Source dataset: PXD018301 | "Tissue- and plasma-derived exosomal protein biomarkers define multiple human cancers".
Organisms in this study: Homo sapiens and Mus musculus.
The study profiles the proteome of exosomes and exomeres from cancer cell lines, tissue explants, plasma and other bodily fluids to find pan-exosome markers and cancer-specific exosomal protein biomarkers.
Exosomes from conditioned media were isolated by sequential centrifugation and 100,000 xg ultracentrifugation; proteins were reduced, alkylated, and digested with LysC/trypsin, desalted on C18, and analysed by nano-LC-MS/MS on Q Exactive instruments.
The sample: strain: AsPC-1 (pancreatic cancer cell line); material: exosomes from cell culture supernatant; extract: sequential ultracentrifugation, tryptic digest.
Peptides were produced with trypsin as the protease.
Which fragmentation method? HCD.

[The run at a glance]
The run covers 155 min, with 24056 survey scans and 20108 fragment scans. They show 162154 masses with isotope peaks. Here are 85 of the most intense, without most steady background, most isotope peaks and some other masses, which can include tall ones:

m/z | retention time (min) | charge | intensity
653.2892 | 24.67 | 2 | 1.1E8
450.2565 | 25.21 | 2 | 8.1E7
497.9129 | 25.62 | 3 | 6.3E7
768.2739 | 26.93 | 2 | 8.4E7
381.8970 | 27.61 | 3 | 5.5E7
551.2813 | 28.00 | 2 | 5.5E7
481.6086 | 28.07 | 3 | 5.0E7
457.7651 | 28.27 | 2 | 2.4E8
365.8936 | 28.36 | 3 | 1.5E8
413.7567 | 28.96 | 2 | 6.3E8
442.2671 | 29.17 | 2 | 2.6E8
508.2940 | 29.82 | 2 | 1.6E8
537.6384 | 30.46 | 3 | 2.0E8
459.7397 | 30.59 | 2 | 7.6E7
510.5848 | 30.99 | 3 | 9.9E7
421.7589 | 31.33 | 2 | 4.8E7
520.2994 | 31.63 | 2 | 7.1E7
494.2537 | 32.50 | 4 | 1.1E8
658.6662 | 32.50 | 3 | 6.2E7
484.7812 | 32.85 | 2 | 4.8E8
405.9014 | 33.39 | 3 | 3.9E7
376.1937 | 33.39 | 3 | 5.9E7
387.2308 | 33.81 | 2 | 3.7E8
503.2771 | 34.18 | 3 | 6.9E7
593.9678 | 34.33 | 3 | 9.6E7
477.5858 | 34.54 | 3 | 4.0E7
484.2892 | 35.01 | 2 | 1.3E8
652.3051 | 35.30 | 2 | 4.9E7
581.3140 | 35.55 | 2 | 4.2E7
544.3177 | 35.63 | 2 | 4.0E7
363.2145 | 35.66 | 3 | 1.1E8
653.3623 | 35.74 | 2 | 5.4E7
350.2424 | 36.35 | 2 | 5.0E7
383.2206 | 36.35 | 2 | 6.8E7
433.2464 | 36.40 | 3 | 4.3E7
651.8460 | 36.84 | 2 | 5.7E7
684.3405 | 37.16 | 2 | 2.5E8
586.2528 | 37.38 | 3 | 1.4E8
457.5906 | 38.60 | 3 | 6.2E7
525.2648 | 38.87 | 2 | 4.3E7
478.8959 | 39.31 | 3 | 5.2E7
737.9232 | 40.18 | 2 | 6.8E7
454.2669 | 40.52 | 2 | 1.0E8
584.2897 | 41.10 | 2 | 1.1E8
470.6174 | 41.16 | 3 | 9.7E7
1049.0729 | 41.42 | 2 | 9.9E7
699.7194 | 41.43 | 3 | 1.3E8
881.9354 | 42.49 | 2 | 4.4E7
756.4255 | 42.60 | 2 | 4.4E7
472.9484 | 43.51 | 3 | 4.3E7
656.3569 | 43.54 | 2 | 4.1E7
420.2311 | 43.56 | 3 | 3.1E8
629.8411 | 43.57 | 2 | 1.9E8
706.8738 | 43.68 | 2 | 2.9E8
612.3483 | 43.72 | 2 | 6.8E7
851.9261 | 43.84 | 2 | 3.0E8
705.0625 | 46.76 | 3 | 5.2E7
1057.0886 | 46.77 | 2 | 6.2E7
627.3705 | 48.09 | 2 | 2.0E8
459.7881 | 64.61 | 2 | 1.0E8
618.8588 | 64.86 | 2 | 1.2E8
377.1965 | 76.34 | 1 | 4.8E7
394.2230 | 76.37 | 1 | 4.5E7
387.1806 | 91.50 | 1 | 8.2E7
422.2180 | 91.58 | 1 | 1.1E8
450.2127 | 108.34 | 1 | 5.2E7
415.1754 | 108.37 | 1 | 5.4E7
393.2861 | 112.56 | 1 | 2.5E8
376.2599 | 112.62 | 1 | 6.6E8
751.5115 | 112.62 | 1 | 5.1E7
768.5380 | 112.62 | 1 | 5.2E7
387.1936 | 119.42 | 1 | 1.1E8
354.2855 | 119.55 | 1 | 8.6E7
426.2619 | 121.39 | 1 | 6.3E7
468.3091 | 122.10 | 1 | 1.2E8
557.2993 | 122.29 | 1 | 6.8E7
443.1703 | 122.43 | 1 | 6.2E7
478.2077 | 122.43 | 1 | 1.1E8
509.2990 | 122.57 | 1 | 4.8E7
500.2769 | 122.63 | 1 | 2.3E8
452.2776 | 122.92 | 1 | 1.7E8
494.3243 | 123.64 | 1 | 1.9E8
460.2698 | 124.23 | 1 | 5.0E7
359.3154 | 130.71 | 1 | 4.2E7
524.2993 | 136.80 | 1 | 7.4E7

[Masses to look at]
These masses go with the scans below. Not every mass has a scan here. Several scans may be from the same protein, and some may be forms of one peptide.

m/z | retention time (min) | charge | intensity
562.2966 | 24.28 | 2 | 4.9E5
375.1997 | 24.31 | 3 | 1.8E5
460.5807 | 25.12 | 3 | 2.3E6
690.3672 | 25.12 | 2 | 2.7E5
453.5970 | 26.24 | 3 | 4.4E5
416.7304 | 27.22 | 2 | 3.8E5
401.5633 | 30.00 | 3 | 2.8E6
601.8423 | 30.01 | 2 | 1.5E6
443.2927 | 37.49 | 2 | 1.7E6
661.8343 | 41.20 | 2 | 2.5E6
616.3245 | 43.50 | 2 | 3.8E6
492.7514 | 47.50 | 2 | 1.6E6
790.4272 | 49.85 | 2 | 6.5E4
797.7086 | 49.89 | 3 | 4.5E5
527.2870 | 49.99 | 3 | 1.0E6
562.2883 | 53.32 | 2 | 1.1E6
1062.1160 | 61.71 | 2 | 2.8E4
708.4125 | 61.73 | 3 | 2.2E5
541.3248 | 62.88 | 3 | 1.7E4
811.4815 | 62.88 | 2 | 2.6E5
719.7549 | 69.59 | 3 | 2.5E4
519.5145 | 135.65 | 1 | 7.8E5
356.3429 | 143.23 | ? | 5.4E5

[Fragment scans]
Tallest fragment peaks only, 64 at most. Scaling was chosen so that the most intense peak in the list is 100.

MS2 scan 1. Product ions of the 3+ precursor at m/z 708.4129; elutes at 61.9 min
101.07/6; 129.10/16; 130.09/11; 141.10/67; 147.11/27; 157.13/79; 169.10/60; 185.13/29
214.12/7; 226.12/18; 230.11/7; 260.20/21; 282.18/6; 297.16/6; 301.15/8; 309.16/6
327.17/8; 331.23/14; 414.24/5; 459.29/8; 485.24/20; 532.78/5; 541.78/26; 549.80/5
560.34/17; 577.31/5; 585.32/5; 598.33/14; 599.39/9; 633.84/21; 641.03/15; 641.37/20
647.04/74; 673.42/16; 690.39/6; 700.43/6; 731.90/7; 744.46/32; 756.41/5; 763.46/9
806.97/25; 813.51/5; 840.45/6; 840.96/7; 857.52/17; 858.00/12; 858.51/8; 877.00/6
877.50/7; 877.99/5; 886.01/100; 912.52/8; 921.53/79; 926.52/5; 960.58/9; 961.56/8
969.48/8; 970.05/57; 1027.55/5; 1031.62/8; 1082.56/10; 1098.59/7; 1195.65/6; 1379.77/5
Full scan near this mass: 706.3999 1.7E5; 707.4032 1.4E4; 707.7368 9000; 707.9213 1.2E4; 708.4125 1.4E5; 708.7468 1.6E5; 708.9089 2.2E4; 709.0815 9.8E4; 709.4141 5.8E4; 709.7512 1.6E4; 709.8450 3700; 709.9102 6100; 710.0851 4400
Proposed peptides: {"ALPAGTSAQRAELIALTQALK": 0.98}
Source protein: Gag-Pol polyprotein (Q1KYL9, Mus musculus)
Assignments: [(101.07, "immonium Q"), (129.10, "y1-H2O"), (130.09, "y1-NH3"), (141.10, "internal-PA-CO"), (147.11, "y1"), (157.13, "a2"), (169.10, "internal-PA"), (185.13, "b2"), (226.12, "internal-PAG"), (230.11, "internal-TQ"), (260.20, "y2"), (282.18, "b3"), (301.15, "internal-TQA"), (327.17, "internal-PAGT"), (331.23, "y3"), (414.24, "internal-ALTQ"), (459.29, "y4"), (485.24, "internal-PAGTSA"), (560.34, "y5"), (577.31, "b12++"), (598.33, "b7"), (633.84, "b13++"), (647.04, "y19+++"), (673.42, "y6"), (690.39, "b14++"), (744.46, "y7"), (763.46, "y14++"), (806.97, "y15++"), (877.00, "y17-H2O++"), (877.50, "y17-H2O++ isotope"), (886.01, "y17++"), (912.52, "y18-H2O++"), (921.53, "y18++"), (970.05, "y19++"), (1379.77, "b14")]

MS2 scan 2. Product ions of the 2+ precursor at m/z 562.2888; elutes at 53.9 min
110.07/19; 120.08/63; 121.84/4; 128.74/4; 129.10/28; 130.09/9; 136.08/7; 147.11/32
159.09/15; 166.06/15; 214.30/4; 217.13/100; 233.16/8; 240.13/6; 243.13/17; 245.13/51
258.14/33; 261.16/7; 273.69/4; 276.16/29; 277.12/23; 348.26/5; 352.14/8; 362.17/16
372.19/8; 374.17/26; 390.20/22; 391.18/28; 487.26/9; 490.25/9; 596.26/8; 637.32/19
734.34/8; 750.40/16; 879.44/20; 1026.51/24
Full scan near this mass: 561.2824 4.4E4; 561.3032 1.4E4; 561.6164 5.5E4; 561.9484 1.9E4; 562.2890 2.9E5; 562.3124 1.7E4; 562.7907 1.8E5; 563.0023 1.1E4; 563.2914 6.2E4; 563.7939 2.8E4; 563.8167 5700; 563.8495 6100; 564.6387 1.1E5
Proposed peptides: {"PFELFVDEK": 0.99}
Source protein: Gag-Pol polyprotein (Q1KYL9, Mus musculus)
Assignments: [(120.08, "immonium F"), (129.10, "y1-H2O"), (130.09, "y1-NH3"), (147.11, "y1"), (217.13, "a2"), (233.16, "internal-LF-CO"), (243.13, "internal-EL"), (245.13, "b2"), (258.14, "y2-H2O"), (261.16, "internal-LF"), (276.16, "y2"), (277.12, "internal-FE"), (362.17, "internal-FVD"), (372.19, "internal-FEL-H2O"), (374.17, "b3"), (390.20, "internal-FEL"), (391.18, "y3"), (487.26, "b4"), (490.25, "y4"), (637.32, "y5"), (750.40, "y6"), (879.44, "y7"), (1026.51, "y8")]

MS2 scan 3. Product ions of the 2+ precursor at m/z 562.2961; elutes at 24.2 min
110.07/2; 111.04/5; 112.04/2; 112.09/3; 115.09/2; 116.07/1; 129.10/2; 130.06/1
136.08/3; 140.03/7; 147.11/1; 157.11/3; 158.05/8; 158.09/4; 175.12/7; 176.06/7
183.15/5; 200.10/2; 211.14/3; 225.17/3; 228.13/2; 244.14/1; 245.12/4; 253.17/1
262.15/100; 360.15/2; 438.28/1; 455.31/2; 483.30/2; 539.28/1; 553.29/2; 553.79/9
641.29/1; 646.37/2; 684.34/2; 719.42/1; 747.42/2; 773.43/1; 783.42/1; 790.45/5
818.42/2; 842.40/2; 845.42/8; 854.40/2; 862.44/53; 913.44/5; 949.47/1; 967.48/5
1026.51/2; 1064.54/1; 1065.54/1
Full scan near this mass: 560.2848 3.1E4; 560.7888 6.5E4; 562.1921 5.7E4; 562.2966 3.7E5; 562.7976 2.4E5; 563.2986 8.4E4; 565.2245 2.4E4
Proposed peptides: {"RLNVYTDSR": 0.99}
Source protein: Gag-Pol polyprotein (Q1KYL9, Mus musculus)
Assignments: [(112.09, "immonium R-NH3"), (136.08, "immonium Y"), (157.11, "y1-H2O"), (158.09, "y1-NH3"), (175.12, "y1"), (228.13, "internal-LN"), (244.14, "y2-H2O"), (245.12, "y2-NH3"), (253.17, "b2-NH3"), (262.15, "y2"), (360.15, "y3-NH3"), (455.31, "a4"), (483.30, "b4"), (553.29, "precursor-H2O++"), (553.79, "precursor-NH3++"), (641.29, "y5"), (646.37, "b5"), (719.42, "a6"), (747.42, "b6"), (845.42, "b7-NH3"), (854.40, "y7"), (862.44, "b7"), (949.47, "b8"), (967.48, "y8")]

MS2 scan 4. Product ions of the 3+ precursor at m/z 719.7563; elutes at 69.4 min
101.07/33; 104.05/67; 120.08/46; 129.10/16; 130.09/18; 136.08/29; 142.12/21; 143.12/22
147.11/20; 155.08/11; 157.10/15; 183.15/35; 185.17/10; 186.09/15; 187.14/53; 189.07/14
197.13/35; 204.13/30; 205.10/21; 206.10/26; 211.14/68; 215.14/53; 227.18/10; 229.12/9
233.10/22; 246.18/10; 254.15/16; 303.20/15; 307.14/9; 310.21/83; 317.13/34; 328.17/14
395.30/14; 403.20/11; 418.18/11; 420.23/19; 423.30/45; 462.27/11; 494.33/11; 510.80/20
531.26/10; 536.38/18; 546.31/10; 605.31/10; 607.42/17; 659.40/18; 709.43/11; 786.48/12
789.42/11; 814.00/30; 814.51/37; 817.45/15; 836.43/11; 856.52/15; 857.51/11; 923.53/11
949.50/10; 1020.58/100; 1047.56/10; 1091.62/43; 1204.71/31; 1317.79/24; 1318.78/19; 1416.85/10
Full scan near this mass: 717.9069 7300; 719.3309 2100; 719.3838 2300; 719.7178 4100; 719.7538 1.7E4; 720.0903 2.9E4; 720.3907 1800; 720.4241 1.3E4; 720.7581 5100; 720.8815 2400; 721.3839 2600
Proposed peptides: {"LTMGQPLVILAPHAVE[Carbamidomethyl]ALVK": 0.55, "LTMGQPLVILAPH[Carbamidomethyl]AVEALVK": 0.10}
Too few site-determining ions to place the modification firmly.
Source protein: Gag-Pol polyprotein (Q1KYL9, Mus musculus), if the peptide is right
Assignments (best match): [(101.07, "immonium Q"), (104.05, "immonium M"), (129.10, "y1-H2O"), (130.09, "y1-NH3"), (147.11, "y1"), (183.15, "internal-PL-CO"), (186.09, "internal-GQ"), (187.14, "a2"), (189.07, "internal-MG"), (197.13, "b2-H2O"), (205.10, "internal-TM-CO"), (211.14, "internal-PL"), (215.14, "b2"), (227.18, "internal-IL"), (233.10, "internal-TM"), (246.18, "y2"), (310.21, "internal-PLV"), (317.13, "internal-MGQ"), (328.17, "b3-H2O"), (403.20, "b4"), (418.18, "internal-TMGQ"), (423.30, "internal-PLVI"), (462.27, "y8++"), (510.80, "y9++"), (531.26, "b5"), (536.38, "internal-PLVIL"), (546.31, "y10++"), (607.42, "internal-PLVILA"), (659.40, "y12++"), (786.48, "y7"), (814.00, "y15++"), (814.51, "y15++ isotope"), (923.53, "y8"), (1020.58, "y9"), (1091.62, "y10"), (1204.71, "y11"), (1317.79, "y12"), (1416.85, "y13")]

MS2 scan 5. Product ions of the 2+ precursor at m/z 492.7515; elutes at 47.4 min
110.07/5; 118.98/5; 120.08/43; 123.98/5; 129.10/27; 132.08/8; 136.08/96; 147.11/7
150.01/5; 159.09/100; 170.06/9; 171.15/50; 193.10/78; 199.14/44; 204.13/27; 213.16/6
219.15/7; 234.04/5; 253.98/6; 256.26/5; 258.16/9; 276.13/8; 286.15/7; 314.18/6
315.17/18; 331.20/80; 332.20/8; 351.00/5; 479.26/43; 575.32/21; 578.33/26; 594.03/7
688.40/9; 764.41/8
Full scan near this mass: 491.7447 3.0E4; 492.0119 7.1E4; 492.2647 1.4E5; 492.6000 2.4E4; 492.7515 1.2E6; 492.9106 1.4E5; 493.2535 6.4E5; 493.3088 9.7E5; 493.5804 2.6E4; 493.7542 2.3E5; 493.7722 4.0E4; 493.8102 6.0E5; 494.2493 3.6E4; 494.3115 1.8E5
Proposed peptides: {"GYWVFQGK": 0.99}
Source protein: Gag-Pol polyprotein (Q1KYL9, Mus musculus)
Assignments: [(120.08, "immonium F"), (129.10, "y1-H2O"), (136.08, "immonium Y"), (147.11, "y1"), (159.09, "immonium W"), (193.10, "a2"), (204.13, "y2"), (258.16, "internal-WV-CO"), (276.13, "internal-FQ"), (286.15, "internal-WV"), (314.18, "y3-H2O"), (315.17, "y3-NH3"), (332.20, "y3"), (479.26, "y4"), (578.33, "y5"), (764.41, "y6")]

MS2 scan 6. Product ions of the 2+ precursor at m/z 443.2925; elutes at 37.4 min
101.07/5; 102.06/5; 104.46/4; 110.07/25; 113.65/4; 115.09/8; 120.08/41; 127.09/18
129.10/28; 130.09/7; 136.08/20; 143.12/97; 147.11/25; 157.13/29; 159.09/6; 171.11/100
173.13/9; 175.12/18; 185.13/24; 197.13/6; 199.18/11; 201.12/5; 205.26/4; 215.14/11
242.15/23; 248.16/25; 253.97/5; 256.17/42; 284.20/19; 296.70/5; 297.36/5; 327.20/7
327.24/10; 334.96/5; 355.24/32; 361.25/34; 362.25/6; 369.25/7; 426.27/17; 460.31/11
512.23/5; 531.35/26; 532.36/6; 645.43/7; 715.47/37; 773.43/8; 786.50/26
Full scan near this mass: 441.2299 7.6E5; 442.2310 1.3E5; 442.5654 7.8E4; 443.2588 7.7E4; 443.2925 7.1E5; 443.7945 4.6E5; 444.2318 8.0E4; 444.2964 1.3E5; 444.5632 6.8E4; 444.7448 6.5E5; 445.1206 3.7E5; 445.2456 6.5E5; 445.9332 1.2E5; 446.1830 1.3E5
Proposed peptides: {"VAAIAVLTK": 0.99}
Source protein: Gag-Pol polyprotein (Q1KYL9, Mus musculus)
Assignments: [(129.10, "y1-H2O"), (130.09, "y1-NH3"), (143.12, "a2"), (147.11, "y1"), (157.13, "internal-AI-CO"), (171.11, "b2"), (185.13, "internal-AI"), (197.13, "internal-LT-H2O"), (215.14, "internal-LT"), (242.15, "b3"), (248.16, "y2"), (256.17, "internal-AAI"), (284.20, "internal-IAV"), (327.20, "internal-AAIA"), (327.24, "a4"), (355.24, "b4"), (361.25, "y3"), (426.27, "b5"), (460.31, "y4"), (531.35, "y5"), (715.47, "y7"), (786.50, "y8")]

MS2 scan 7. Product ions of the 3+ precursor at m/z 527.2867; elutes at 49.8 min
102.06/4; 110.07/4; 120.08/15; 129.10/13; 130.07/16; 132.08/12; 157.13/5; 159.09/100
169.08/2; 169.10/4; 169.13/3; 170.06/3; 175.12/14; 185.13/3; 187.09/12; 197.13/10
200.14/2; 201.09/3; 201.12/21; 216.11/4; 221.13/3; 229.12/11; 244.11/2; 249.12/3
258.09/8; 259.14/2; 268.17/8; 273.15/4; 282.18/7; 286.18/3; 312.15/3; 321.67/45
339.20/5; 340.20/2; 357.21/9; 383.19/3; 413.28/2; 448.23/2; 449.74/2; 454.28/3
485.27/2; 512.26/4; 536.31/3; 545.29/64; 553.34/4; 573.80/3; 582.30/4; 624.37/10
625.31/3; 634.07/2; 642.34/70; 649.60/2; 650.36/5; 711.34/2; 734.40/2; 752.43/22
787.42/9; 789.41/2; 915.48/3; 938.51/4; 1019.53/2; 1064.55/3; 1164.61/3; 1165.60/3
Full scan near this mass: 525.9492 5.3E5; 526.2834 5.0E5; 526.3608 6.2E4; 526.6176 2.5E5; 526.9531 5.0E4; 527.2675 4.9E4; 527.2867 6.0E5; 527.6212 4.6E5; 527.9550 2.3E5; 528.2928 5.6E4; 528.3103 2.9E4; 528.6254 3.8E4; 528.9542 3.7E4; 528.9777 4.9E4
Proposed peptides: {"KLDPVAAGWPPC[Carbamidomethyl]LR": 0.99}
Source protein: Gag-Pol polyprotein (Q1KYL9, Mus musculus)
Assignments: [(159.09, "immonium W"), (169.13, "internal-PV-CO"), (175.12, "y1"), (197.13, "internal-PV"), (201.12, "internal-LD-CO"), (216.11, "internal-GW-CO"), (229.12, "internal-LD"), (244.11, "internal-GW"), (258.09, "internal-PC[Carbamidomethyl]"), (268.17, "b5-H2O++"), (273.15, "y4++"), (312.15, "internal-DPV"), (321.67, "y5++"), (339.20, "b3-H2O"), (357.21, "b3"), (383.19, "internal-DPVA"), (448.23, "y3"), (536.31, "b5-NH3"), (545.29, "y4"), (553.34, "b5"), (582.30, "internal-PVAAGW"), (624.37, "b6"), (625.31, "y5-NH3"), (642.34, "y5"), (752.43, "b8"), (938.51, "b9")]

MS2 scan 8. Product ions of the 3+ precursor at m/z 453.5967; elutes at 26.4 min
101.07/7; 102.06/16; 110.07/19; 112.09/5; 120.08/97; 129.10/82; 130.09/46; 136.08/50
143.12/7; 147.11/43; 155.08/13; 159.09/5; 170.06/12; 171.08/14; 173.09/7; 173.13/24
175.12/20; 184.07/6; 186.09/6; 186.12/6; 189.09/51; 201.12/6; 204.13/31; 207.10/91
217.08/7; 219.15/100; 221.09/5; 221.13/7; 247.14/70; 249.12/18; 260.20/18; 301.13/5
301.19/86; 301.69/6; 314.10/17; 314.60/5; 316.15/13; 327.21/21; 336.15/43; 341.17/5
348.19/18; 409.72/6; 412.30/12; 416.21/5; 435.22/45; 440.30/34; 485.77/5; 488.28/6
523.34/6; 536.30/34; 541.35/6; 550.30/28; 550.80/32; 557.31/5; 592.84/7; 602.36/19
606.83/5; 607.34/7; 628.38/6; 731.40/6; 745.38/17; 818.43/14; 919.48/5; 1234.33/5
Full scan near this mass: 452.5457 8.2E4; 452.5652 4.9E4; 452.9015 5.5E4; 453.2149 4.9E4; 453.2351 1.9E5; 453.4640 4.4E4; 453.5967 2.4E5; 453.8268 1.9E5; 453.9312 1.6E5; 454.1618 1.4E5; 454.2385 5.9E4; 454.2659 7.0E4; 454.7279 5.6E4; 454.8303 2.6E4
Proposed peptides: {"RGLLTSEGREIK": 0.99}
Source protein: Gag-Pol polyprotein (Q1KYL9, Mus musculus)
Assignments: [(102.06, "immonium E"), (112.09, "immonium R-NH3"), (129.10, "y1-H2O"), (130.09, "y1-NH3"), (147.11, "y1"), (260.20, "y2"), (301.69, "y5++"), (327.21, "b3"), (409.72, "y7++"), (412.30, "a4"), (440.30, "b4"), (485.77, "b9++"), (523.34, "b5-H2O"), (541.35, "b5"), (550.30, "b10++"), (550.80, "b10++ isotope"), (592.84, "y11-H2O++"), (602.36, "y5"), (606.83, "b11++"), (607.34, "b11++ isotope"), (628.38, "b6"), (731.40, "y6"), (818.43, "y7"), (919.48, "y8")]

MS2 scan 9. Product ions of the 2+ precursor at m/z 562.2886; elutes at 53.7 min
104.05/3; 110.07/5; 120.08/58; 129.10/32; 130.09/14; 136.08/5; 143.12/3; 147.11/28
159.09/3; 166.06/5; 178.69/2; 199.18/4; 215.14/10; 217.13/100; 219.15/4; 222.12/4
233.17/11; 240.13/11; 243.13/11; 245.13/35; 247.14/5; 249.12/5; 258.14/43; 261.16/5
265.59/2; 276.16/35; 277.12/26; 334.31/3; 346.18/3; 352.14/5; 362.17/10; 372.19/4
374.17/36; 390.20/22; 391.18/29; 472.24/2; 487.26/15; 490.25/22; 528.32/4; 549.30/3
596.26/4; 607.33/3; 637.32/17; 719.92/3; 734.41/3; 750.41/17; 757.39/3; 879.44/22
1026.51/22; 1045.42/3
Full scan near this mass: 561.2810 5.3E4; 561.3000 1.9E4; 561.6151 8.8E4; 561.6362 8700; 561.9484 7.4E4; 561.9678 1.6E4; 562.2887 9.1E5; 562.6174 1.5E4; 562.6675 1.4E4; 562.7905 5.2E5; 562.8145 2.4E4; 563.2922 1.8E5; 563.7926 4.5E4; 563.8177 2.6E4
The same precursor as scan 2 and at about the same time. Shared peaks include scan 2's y1, y2, y3, y4, y5, y6, y7 and y8.
Proposed peptides: {"PFELFVDEK": 0.99}
Source protein: Gag-Pol polyprotein (Q1KYL9, Mus musculus)
Assignments: [(120.08, "immonium F"), (129.10, "y1-H2O"), (130.09, "y1-NH3"), (147.11, "y1"), (215.14, "internal-EL-CO"), (217.13, "a2"), (219.15, "internal-FV-CO"), (233.17, "internal-LF-CO"), (243.13, "internal-EL"), (245.13, "b2"), (247.14, "internal-FV"), (249.12, "internal-FE-CO"), (258.14, "y2-H2O"), (261.16, "internal-LF"), (276.16, "y2"), (277.12, "internal-FE"), (346.18, "a3"), (362.17, "internal-FVD"), (372.19, "internal-FEL-H2O"), (374.17, "b3"), (390.20, "internal-FEL"), (391.18, "y3"), (472.24, "y4-H2O"), (487.26, "b4"), (490.25, "y4"), (637.32, "y5"), (750.41, "y6"), (879.44, "y7"), (1026.51, "y8")]

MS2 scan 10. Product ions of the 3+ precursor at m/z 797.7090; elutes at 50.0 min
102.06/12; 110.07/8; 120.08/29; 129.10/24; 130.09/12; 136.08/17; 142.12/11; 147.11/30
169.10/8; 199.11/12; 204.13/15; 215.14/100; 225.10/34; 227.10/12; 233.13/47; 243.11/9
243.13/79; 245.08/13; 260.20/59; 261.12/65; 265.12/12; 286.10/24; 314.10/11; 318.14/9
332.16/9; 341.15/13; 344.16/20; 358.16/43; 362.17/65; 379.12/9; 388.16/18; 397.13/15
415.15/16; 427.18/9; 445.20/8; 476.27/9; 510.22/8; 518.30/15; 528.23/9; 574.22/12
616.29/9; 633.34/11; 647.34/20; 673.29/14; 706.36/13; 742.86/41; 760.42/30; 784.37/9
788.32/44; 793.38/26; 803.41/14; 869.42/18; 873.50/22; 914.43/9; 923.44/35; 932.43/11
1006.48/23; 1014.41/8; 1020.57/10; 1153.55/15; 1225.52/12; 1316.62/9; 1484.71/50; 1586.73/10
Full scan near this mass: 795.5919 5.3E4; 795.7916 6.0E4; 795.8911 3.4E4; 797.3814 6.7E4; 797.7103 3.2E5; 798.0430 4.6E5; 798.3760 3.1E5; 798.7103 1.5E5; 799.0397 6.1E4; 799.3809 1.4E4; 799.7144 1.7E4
Proposed peptides: {"IEDSTPYTPAYFHYTETDLK": 0.99}
Source protein: Gag-Pol polyprotein (Q1KYL9, Mus musculus)
Assignments: [(102.06, "immonium E"), (110.07, "immonium H"), (120.08, "immonium F"), (129.10, "y1-H2O"), (130.09, "y1-NH3"), (136.08, "immonium Y"), (147.11, "y1"), (169.10, "internal-PA"), (199.11, "internal-TP"), (215.14, "a2"), (233.13, "internal-PY-CO"), (243.13, "b2"), (245.08, "internal-ED"), (260.20, "y2"), (261.12, "internal-PY"), (265.12, "internal-YT"), (332.16, "internal-PAY"), (344.16, "internal-TPY-H2O"), (358.16, "b3"), (362.17, "internal-TPY"), (427.18, "b4-H2O"), (445.20, "b4"), (476.27, "y4"), (528.23, "b5-H2O"), (616.29, "internal-PAYFH"), (706.36, "y6"), (742.86, "y12++"), (784.37, "y13-H2O++"), (793.38, "y13++"), (869.42, "y7"), (914.43, "y15-H2O++"), (923.44, "y15++"), (1006.48, "y8"), (1153.55, "y9"), (1316.62, "y10"), (1484.71, "y12")]

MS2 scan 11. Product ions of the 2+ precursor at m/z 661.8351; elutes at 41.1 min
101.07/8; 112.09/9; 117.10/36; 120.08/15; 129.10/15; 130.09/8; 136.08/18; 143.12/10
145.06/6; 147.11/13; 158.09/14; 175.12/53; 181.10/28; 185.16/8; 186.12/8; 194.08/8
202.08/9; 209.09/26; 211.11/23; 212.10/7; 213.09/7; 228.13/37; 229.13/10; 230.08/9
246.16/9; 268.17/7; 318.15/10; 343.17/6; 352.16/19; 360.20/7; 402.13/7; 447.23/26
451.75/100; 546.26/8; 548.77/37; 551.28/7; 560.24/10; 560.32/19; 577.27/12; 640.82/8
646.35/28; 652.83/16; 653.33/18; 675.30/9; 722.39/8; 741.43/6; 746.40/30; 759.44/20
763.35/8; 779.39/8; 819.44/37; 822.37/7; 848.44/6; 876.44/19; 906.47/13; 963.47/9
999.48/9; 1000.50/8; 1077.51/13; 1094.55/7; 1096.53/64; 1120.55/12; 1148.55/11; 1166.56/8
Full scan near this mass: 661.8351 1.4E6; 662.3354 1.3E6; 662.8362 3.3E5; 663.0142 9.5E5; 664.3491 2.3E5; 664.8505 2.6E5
Proposed peptides: {"[Gln->pyro-Glu]-QPPDRWLSNAR": 0.50, "[Gln->pyro-Glu]-QPPDRWISNAR": 0.50}
The I/L forms fit the peaks equally well.
Source protein: Gag-Pol polyprotein (Q1KYL9, Mus musculus)
Assignments (best match): [(101.07, "immonium Q"), (112.09, "immonium R-NH3"), (158.09, "y1-NH3"), (175.12, "y1"), (181.10, "a2"), (202.08, "internal-SN"), (209.09, "b2"), (213.09, "internal-PD"), (229.13, "y2-NH3"), (246.16, "y2"), (343.17, "y3-NH3"), (360.20, "y3"), (447.23, "y4"), (451.75, "y7++"), (560.24, "b5-NH3"), (560.32, "y5"), (577.27, "b5"), (652.83, "precursor-H2O++"), (653.33, "precursor-NH3++"), (746.40, "y6"), (763.35, "b6"), (848.44, "a7"), (876.44, "b7"), (963.47, "b8"), (1000.50, "y8-NH3"), (1077.51, "b9"), (1120.55, "a10"), (1148.55, "b10")]

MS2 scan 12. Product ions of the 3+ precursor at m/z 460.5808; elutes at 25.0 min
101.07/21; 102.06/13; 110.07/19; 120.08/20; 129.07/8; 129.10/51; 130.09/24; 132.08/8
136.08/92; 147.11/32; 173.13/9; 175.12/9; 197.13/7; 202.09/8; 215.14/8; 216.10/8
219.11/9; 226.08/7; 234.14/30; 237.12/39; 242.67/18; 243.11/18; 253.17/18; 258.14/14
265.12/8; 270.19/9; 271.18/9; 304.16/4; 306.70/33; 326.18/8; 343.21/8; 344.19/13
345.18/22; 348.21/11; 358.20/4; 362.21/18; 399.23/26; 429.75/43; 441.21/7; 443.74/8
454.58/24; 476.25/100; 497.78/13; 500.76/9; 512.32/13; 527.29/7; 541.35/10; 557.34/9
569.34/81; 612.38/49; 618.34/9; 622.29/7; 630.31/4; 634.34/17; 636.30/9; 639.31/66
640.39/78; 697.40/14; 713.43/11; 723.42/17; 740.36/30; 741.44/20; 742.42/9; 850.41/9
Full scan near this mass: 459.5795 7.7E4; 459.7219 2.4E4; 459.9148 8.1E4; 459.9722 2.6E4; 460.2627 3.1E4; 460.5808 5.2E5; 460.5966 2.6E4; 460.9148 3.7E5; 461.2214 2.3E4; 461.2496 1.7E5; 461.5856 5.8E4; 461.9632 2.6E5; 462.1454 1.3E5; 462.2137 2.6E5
Proposed peptides: {"LRELGATYNQSK": 0.99}
Source protein: Gag-Pol polyprotein (Q1KYL9, Mus musculus)
Assignments: [(101.07, "immonium Q"), (102.06, "immonium E"), (129.07, "internal-GA"), (129.10, "y1-H2O"), (130.09, "y1-NH3"), (136.08, "immonium Y"), (147.11, "y1"), (216.10, "internal-QS"), (234.14, "y2"), (237.12, "internal-TY-CO"), (243.11, "internal-NQ"), (253.17, "b2-NH3"), (265.12, "internal-TY"), (270.19, "b2"), (344.19, "y3-H2O"), (345.18, "y3-NH3"), (362.21, "y3"), (399.23, "b3"), (454.58, "precursor-H2O+++"), (476.25, "y4"), (500.76, "b9-H2O++"), (512.32, "b4"), (541.35, "a5"), (569.34, "b5"), (612.38, "a6"), (622.29, "y5-NH3"), (639.31, "y5"), (640.39, "b6"), (723.42, "b7-H2O"), (740.36, "y6"), (850.41, "y8-H2O")]

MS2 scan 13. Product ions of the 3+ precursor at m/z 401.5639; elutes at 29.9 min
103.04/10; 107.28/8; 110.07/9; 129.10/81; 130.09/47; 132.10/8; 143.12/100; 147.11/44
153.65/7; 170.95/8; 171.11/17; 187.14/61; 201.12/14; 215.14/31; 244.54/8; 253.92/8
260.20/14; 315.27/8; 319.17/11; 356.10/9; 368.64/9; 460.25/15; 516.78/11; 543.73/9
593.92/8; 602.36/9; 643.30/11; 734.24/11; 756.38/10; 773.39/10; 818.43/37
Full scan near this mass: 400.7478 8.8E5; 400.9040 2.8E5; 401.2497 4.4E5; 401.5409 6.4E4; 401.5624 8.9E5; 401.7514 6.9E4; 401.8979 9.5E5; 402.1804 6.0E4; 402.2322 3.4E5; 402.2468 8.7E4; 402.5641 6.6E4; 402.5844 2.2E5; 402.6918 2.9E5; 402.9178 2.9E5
Relative to scan 8, the neutral mass is about 156.10 Da lighter. The peaks in common include scan 8's y1, y2, y5 and y7. Shifted by that mass: that scan's b3 to 171.11 (b2 here).
Proposed peptides: {"GLLTSEGREIK": 0.99}
Source protein: Gag-Pol polyprotein (Q1KYL9, Mus musculus)
Assignments: [(129.10, "y1-H2O"), (130.09, "y1-NH3"), (143.12, "a2"), (147.11, "y1"), (171.11, "b2"), (187.14, "internal-LT-CO"), (215.14, "internal-LT"), (260.20, "y2"), (460.25, "y8++"), (516.78, "y9++"), (602.36, "y5"), (818.43, "y7")]

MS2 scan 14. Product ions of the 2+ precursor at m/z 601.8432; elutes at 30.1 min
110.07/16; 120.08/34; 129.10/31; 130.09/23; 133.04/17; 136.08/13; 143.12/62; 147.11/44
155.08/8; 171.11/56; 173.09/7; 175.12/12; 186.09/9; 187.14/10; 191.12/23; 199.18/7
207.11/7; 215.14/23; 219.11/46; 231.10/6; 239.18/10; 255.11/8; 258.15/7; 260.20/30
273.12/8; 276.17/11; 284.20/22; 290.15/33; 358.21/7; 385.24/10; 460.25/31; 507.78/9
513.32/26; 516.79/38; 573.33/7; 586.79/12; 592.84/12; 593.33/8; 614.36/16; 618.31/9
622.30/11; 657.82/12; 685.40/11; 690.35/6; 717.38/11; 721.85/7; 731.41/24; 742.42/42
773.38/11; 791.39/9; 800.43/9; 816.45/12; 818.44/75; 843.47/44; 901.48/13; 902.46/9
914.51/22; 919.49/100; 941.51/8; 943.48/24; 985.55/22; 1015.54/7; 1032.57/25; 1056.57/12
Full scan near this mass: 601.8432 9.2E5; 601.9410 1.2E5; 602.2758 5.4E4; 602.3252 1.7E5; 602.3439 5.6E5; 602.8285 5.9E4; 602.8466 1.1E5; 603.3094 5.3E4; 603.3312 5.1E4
The same neutral mass as scan 13, at another charge and at about the same time. Recurring here: that scan's b2, y1, y2, y7, y8++ and y9++.
Proposed peptides: {"GLLTSEGREIK": 0.99}
Source protein: Gag-Pol polyprotein (Q1KYL9, Mus musculus)
Assignments: [(129.10, "y1-H2O"), (130.09, "y1-NH3"), (143.12, "a2"), (147.11, "y1"), (171.11, "b2"), (187.14, "internal-LT-CO"), (215.14, "internal-LT"), (260.20, "y2"), (284.20, "b3"), (385.24, "b4"), (460.25, "y8++"), (507.78, "y9-H2O++"), (516.79, "y9++"), (573.33, "y10++"), (592.84, "precursor-H2O++"), (593.33, "precursor-NH3++"), (731.41, "y6"), (800.43, "y7-H2O"), (818.44, "y7"), (901.48, "y8-H2O"), (902.46, "y8-NH3"), (919.49, "y8"), (943.48, "b9"), (1015.54, "y9-NH3"), (1032.57, "y9"), (1056.57, "b10")]
Probably co-isolated: FAAATGATPIAGR [z=2] - y1 175.12, b2 219.11, b3 290.15, y5 513.32, y6 614.36, y7 685.40, y8 742.42, y9 843.47, y10 914.51, y11 985.55

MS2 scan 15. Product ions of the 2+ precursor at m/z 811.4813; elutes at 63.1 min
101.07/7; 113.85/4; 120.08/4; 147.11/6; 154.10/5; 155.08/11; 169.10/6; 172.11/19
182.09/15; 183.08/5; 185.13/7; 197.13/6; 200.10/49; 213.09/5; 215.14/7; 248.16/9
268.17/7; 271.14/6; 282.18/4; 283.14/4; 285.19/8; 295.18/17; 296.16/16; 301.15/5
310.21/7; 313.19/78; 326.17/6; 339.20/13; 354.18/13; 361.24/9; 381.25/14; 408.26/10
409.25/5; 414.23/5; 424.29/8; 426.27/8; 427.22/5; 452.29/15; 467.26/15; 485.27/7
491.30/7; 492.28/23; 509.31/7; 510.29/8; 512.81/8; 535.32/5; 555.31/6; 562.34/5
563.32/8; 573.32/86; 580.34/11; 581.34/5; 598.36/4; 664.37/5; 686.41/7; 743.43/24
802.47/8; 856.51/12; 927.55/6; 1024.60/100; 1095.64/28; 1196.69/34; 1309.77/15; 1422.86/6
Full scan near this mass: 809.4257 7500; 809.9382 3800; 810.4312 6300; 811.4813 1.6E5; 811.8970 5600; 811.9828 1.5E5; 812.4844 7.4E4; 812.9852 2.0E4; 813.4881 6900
Proposed peptides: {"QALLTAPALGLPDLTK": 0.99}
Source protein: Gag-Pol polyprotein (Q1KYL9, Mus musculus)
Assignments: [(101.07, "a1"), (147.11, "y1"), (169.10, "internal-AP"), (172.11, "a2"), (182.09, "b2-H2O"), (183.08, "b2-NH3"), (185.13, "internal-AL"), (197.13, "internal-LT-H2O"), (200.10, "b2"), (213.09, "internal-PD"), (215.14, "internal-LT"), (248.16, "y2"), (268.17, "internal-GLP"), (282.18, "internal-PAL"), (285.19, "a3"), (295.18, "b3-H2O"), (296.16, "b3-NH3"), (313.19, "b3"), (326.17, "internal-LPD"), (339.20, "internal-PALG"), (361.24, "y3"), (381.25, "internal-LGLP"), (408.26, "b4-H2O"), (409.25, "b4-NH3"), (426.27, "b4"), (427.22, "internal-PDLT"), (452.29, "internal-PALGL"), (509.31, "b5-H2O"), (510.29, "b5-NH3"), (512.81, "y10++"), (555.31, "y5-H2O"), (573.32, "y5"), (580.34, "b6-H2O"), (598.36, "b6"), (686.41, "y6"), (743.43, "y7"), (802.47, "precursor-H2O++"), (856.51, "y8"), (927.55, "y9"), (1024.60, "y10"), (1095.64, "y11"), (1196.69, "y12"), (1309.77, "y13"), (1422.86, "y14")]

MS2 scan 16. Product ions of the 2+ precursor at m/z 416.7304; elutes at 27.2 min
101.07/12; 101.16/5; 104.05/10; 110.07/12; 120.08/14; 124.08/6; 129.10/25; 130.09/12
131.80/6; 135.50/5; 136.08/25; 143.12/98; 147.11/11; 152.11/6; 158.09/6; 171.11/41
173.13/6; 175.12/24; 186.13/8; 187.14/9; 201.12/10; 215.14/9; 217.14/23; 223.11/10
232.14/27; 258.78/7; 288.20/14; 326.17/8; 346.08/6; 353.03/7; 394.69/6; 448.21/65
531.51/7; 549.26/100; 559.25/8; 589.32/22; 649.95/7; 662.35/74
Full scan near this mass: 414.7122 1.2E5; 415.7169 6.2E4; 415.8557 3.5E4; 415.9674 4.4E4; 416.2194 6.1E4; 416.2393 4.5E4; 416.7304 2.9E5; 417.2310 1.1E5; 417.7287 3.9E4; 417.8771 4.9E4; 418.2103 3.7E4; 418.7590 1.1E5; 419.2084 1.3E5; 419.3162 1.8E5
Relative to scan 13, this peptide measures about 370.22 Da lighter. The peaks in common include that scan's b2. Moved by the same mass: scan 13's y5 to 232.14 (y2 here), y7 to 448.21 (y4 here).
Proposed peptides: {"GLLTSEGR": 0.99}
Source protein: Gag-Pol polyprotein (Q1KYL9, Mus musculus)
Assignments: [(143.12, "a2"), (158.09, "y1-NH3"), (171.11, "b2"), (175.12, "y1"), (187.14, "internal-LT-CO"), (215.14, "internal-LT"), (232.14, "y2"), (448.21, "y4"), (549.26, "y5"), (662.35, "y6")]

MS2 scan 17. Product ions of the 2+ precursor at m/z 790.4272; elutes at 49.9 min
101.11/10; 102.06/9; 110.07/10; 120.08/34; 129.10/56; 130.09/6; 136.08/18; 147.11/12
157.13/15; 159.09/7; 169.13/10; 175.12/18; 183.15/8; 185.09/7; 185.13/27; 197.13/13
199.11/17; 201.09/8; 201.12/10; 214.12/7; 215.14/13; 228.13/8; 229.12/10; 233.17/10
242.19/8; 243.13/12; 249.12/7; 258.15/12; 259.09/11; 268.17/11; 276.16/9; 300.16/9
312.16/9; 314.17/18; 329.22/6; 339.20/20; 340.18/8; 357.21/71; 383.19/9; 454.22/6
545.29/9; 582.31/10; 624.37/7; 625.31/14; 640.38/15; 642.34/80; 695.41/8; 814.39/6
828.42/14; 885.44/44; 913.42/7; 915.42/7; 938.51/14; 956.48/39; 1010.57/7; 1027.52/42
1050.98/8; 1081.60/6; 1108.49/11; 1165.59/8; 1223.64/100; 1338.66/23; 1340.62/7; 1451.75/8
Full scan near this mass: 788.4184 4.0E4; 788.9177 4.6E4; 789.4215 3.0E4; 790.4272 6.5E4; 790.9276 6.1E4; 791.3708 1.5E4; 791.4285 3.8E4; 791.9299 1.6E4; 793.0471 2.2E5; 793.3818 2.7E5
Same neutral mass as scan 7, in a different charge state and at about the same time. The peaks in common include scan 7's b3, b6, b9, y1, y4 and y5.
Proposed peptides: {"KLDPVAAGWPPC[Carbamidomethyl]LR": 0.99}
Source protein: Gag-Pol polyprotein (Q1KYL9, Mus musculus)
Assignments: [(101.11, "a1"), (159.09, "immonium W"), (169.13, "internal-PV-CO"), (175.12, "y1"), (197.13, "internal-PV"), (201.12, "internal-LD-CO"), (229.12, "internal-LD"), (242.19, "b2"), (268.17, "internal-PVA"), (312.16, "internal-DPV"), (329.22, "a3"), (339.20, "b3-H2O"), (340.18, "b3-NH3"), (357.21, "b3"), (383.19, "internal-DPVA"), (545.29, "y4"), (582.31, "internal-PVAAGW"), (624.37, "b6"), (625.31, "y5-NH3"), (642.34, "y5"), (695.41, "b7"), (828.42, "y6"), (885.44, "y7"), (938.51, "b9"), (956.48, "y8"), (1027.52, "y9"), (1223.64, "y11"), (1338.66, "y12"), (1451.75, "y13")]

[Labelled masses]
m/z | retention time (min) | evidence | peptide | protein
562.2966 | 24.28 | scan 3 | RLNVYTDSR | Gag-Pol polyprotein (Q1KYL9)
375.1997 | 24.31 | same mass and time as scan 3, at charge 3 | RLNVYTDSR | Gag-Pol polyprotein (Q1KYL9)
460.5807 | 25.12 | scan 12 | LRELGATYNQSK | Gag-Pol polyprotein (Q1KYL9)
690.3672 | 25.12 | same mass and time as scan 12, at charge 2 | LRELGATYNQSK | Gag-Pol polyprotein (Q1KYL9)
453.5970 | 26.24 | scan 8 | RGLLTSEGREIK | Gag-Pol polyprotein (Q1KYL9)
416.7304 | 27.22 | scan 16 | GLLTSEGR | Gag-Pol polyprotein (Q1KYL9)
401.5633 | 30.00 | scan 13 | GLLTSEGREIK | Gag-Pol polyprotein (Q1KYL9)
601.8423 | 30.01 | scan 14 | GLLTSEGREIK | Gag-Pol polyprotein (Q1KYL9)
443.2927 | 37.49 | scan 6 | VAAIAVLTK | Gag-Pol polyprotein (Q1KYL9)
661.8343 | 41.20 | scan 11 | [Gln->pyro-Glu]-QPPDRWLSNAR (I or L uncertain) | Gag-Pol polyprotein (Q1KYL9)
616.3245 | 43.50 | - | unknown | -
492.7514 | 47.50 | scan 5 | GYWVFQGK | Gag-Pol polyprotein (Q1KYL9)
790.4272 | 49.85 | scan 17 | KLDPVAAGWPPC[Carbamidomethyl]LR | Gag-Pol polyprotein (Q1KYL9)
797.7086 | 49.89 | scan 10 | IEDSTPYTPAYFHYTETDLK | Gag-Pol polyprotein (Q1KYL9)
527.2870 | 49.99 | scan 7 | KLDPVAAGWPPC[Carbamidomethyl]LR | Gag-Pol polyprotein (Q1KYL9)
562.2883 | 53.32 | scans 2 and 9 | PFELFVDEK | Gag-Pol polyprotein (Q1KYL9)
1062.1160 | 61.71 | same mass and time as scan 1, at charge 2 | ALPAGTSAQRAELIALTQALK | Gag-Pol polyprotein (Q1KYL9)
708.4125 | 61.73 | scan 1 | ALPAGTSAQRAELIALTQALK | Gag-Pol polyprotein (Q1KYL9)
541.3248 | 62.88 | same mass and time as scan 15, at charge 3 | QALLTAPALGLPDLTK | Gag-Pol polyprotein (Q1KYL9)
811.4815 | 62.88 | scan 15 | QALLTAPALGLPDLTK | Gag-Pol polyprotein (Q1KYL9)
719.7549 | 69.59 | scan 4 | LTMGQPLVILAPHAVE[Carbamidomethyl]ALVK (uncertain) | Gag-Pol polyprotein (Q1KYL9), if the peptide is right
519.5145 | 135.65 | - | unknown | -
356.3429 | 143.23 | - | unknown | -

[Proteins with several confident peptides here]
- Scans 1, 2, 3, 5, 6, 7, 8, 9, 10, 11, 12, 13, 14, 15, 16 and 17: 13 peptides of Gag-Pol polyprotein (Q1KYL9, Mus musculus). These scans cover residues 1007-1031, 1056-1069, 1071-1079, 1104-1114, 1209-1229, 1235-1243, 1259-1270, 1330-1349 and 1351-1370 of its 1734 residues. Scan 4 may belong here too.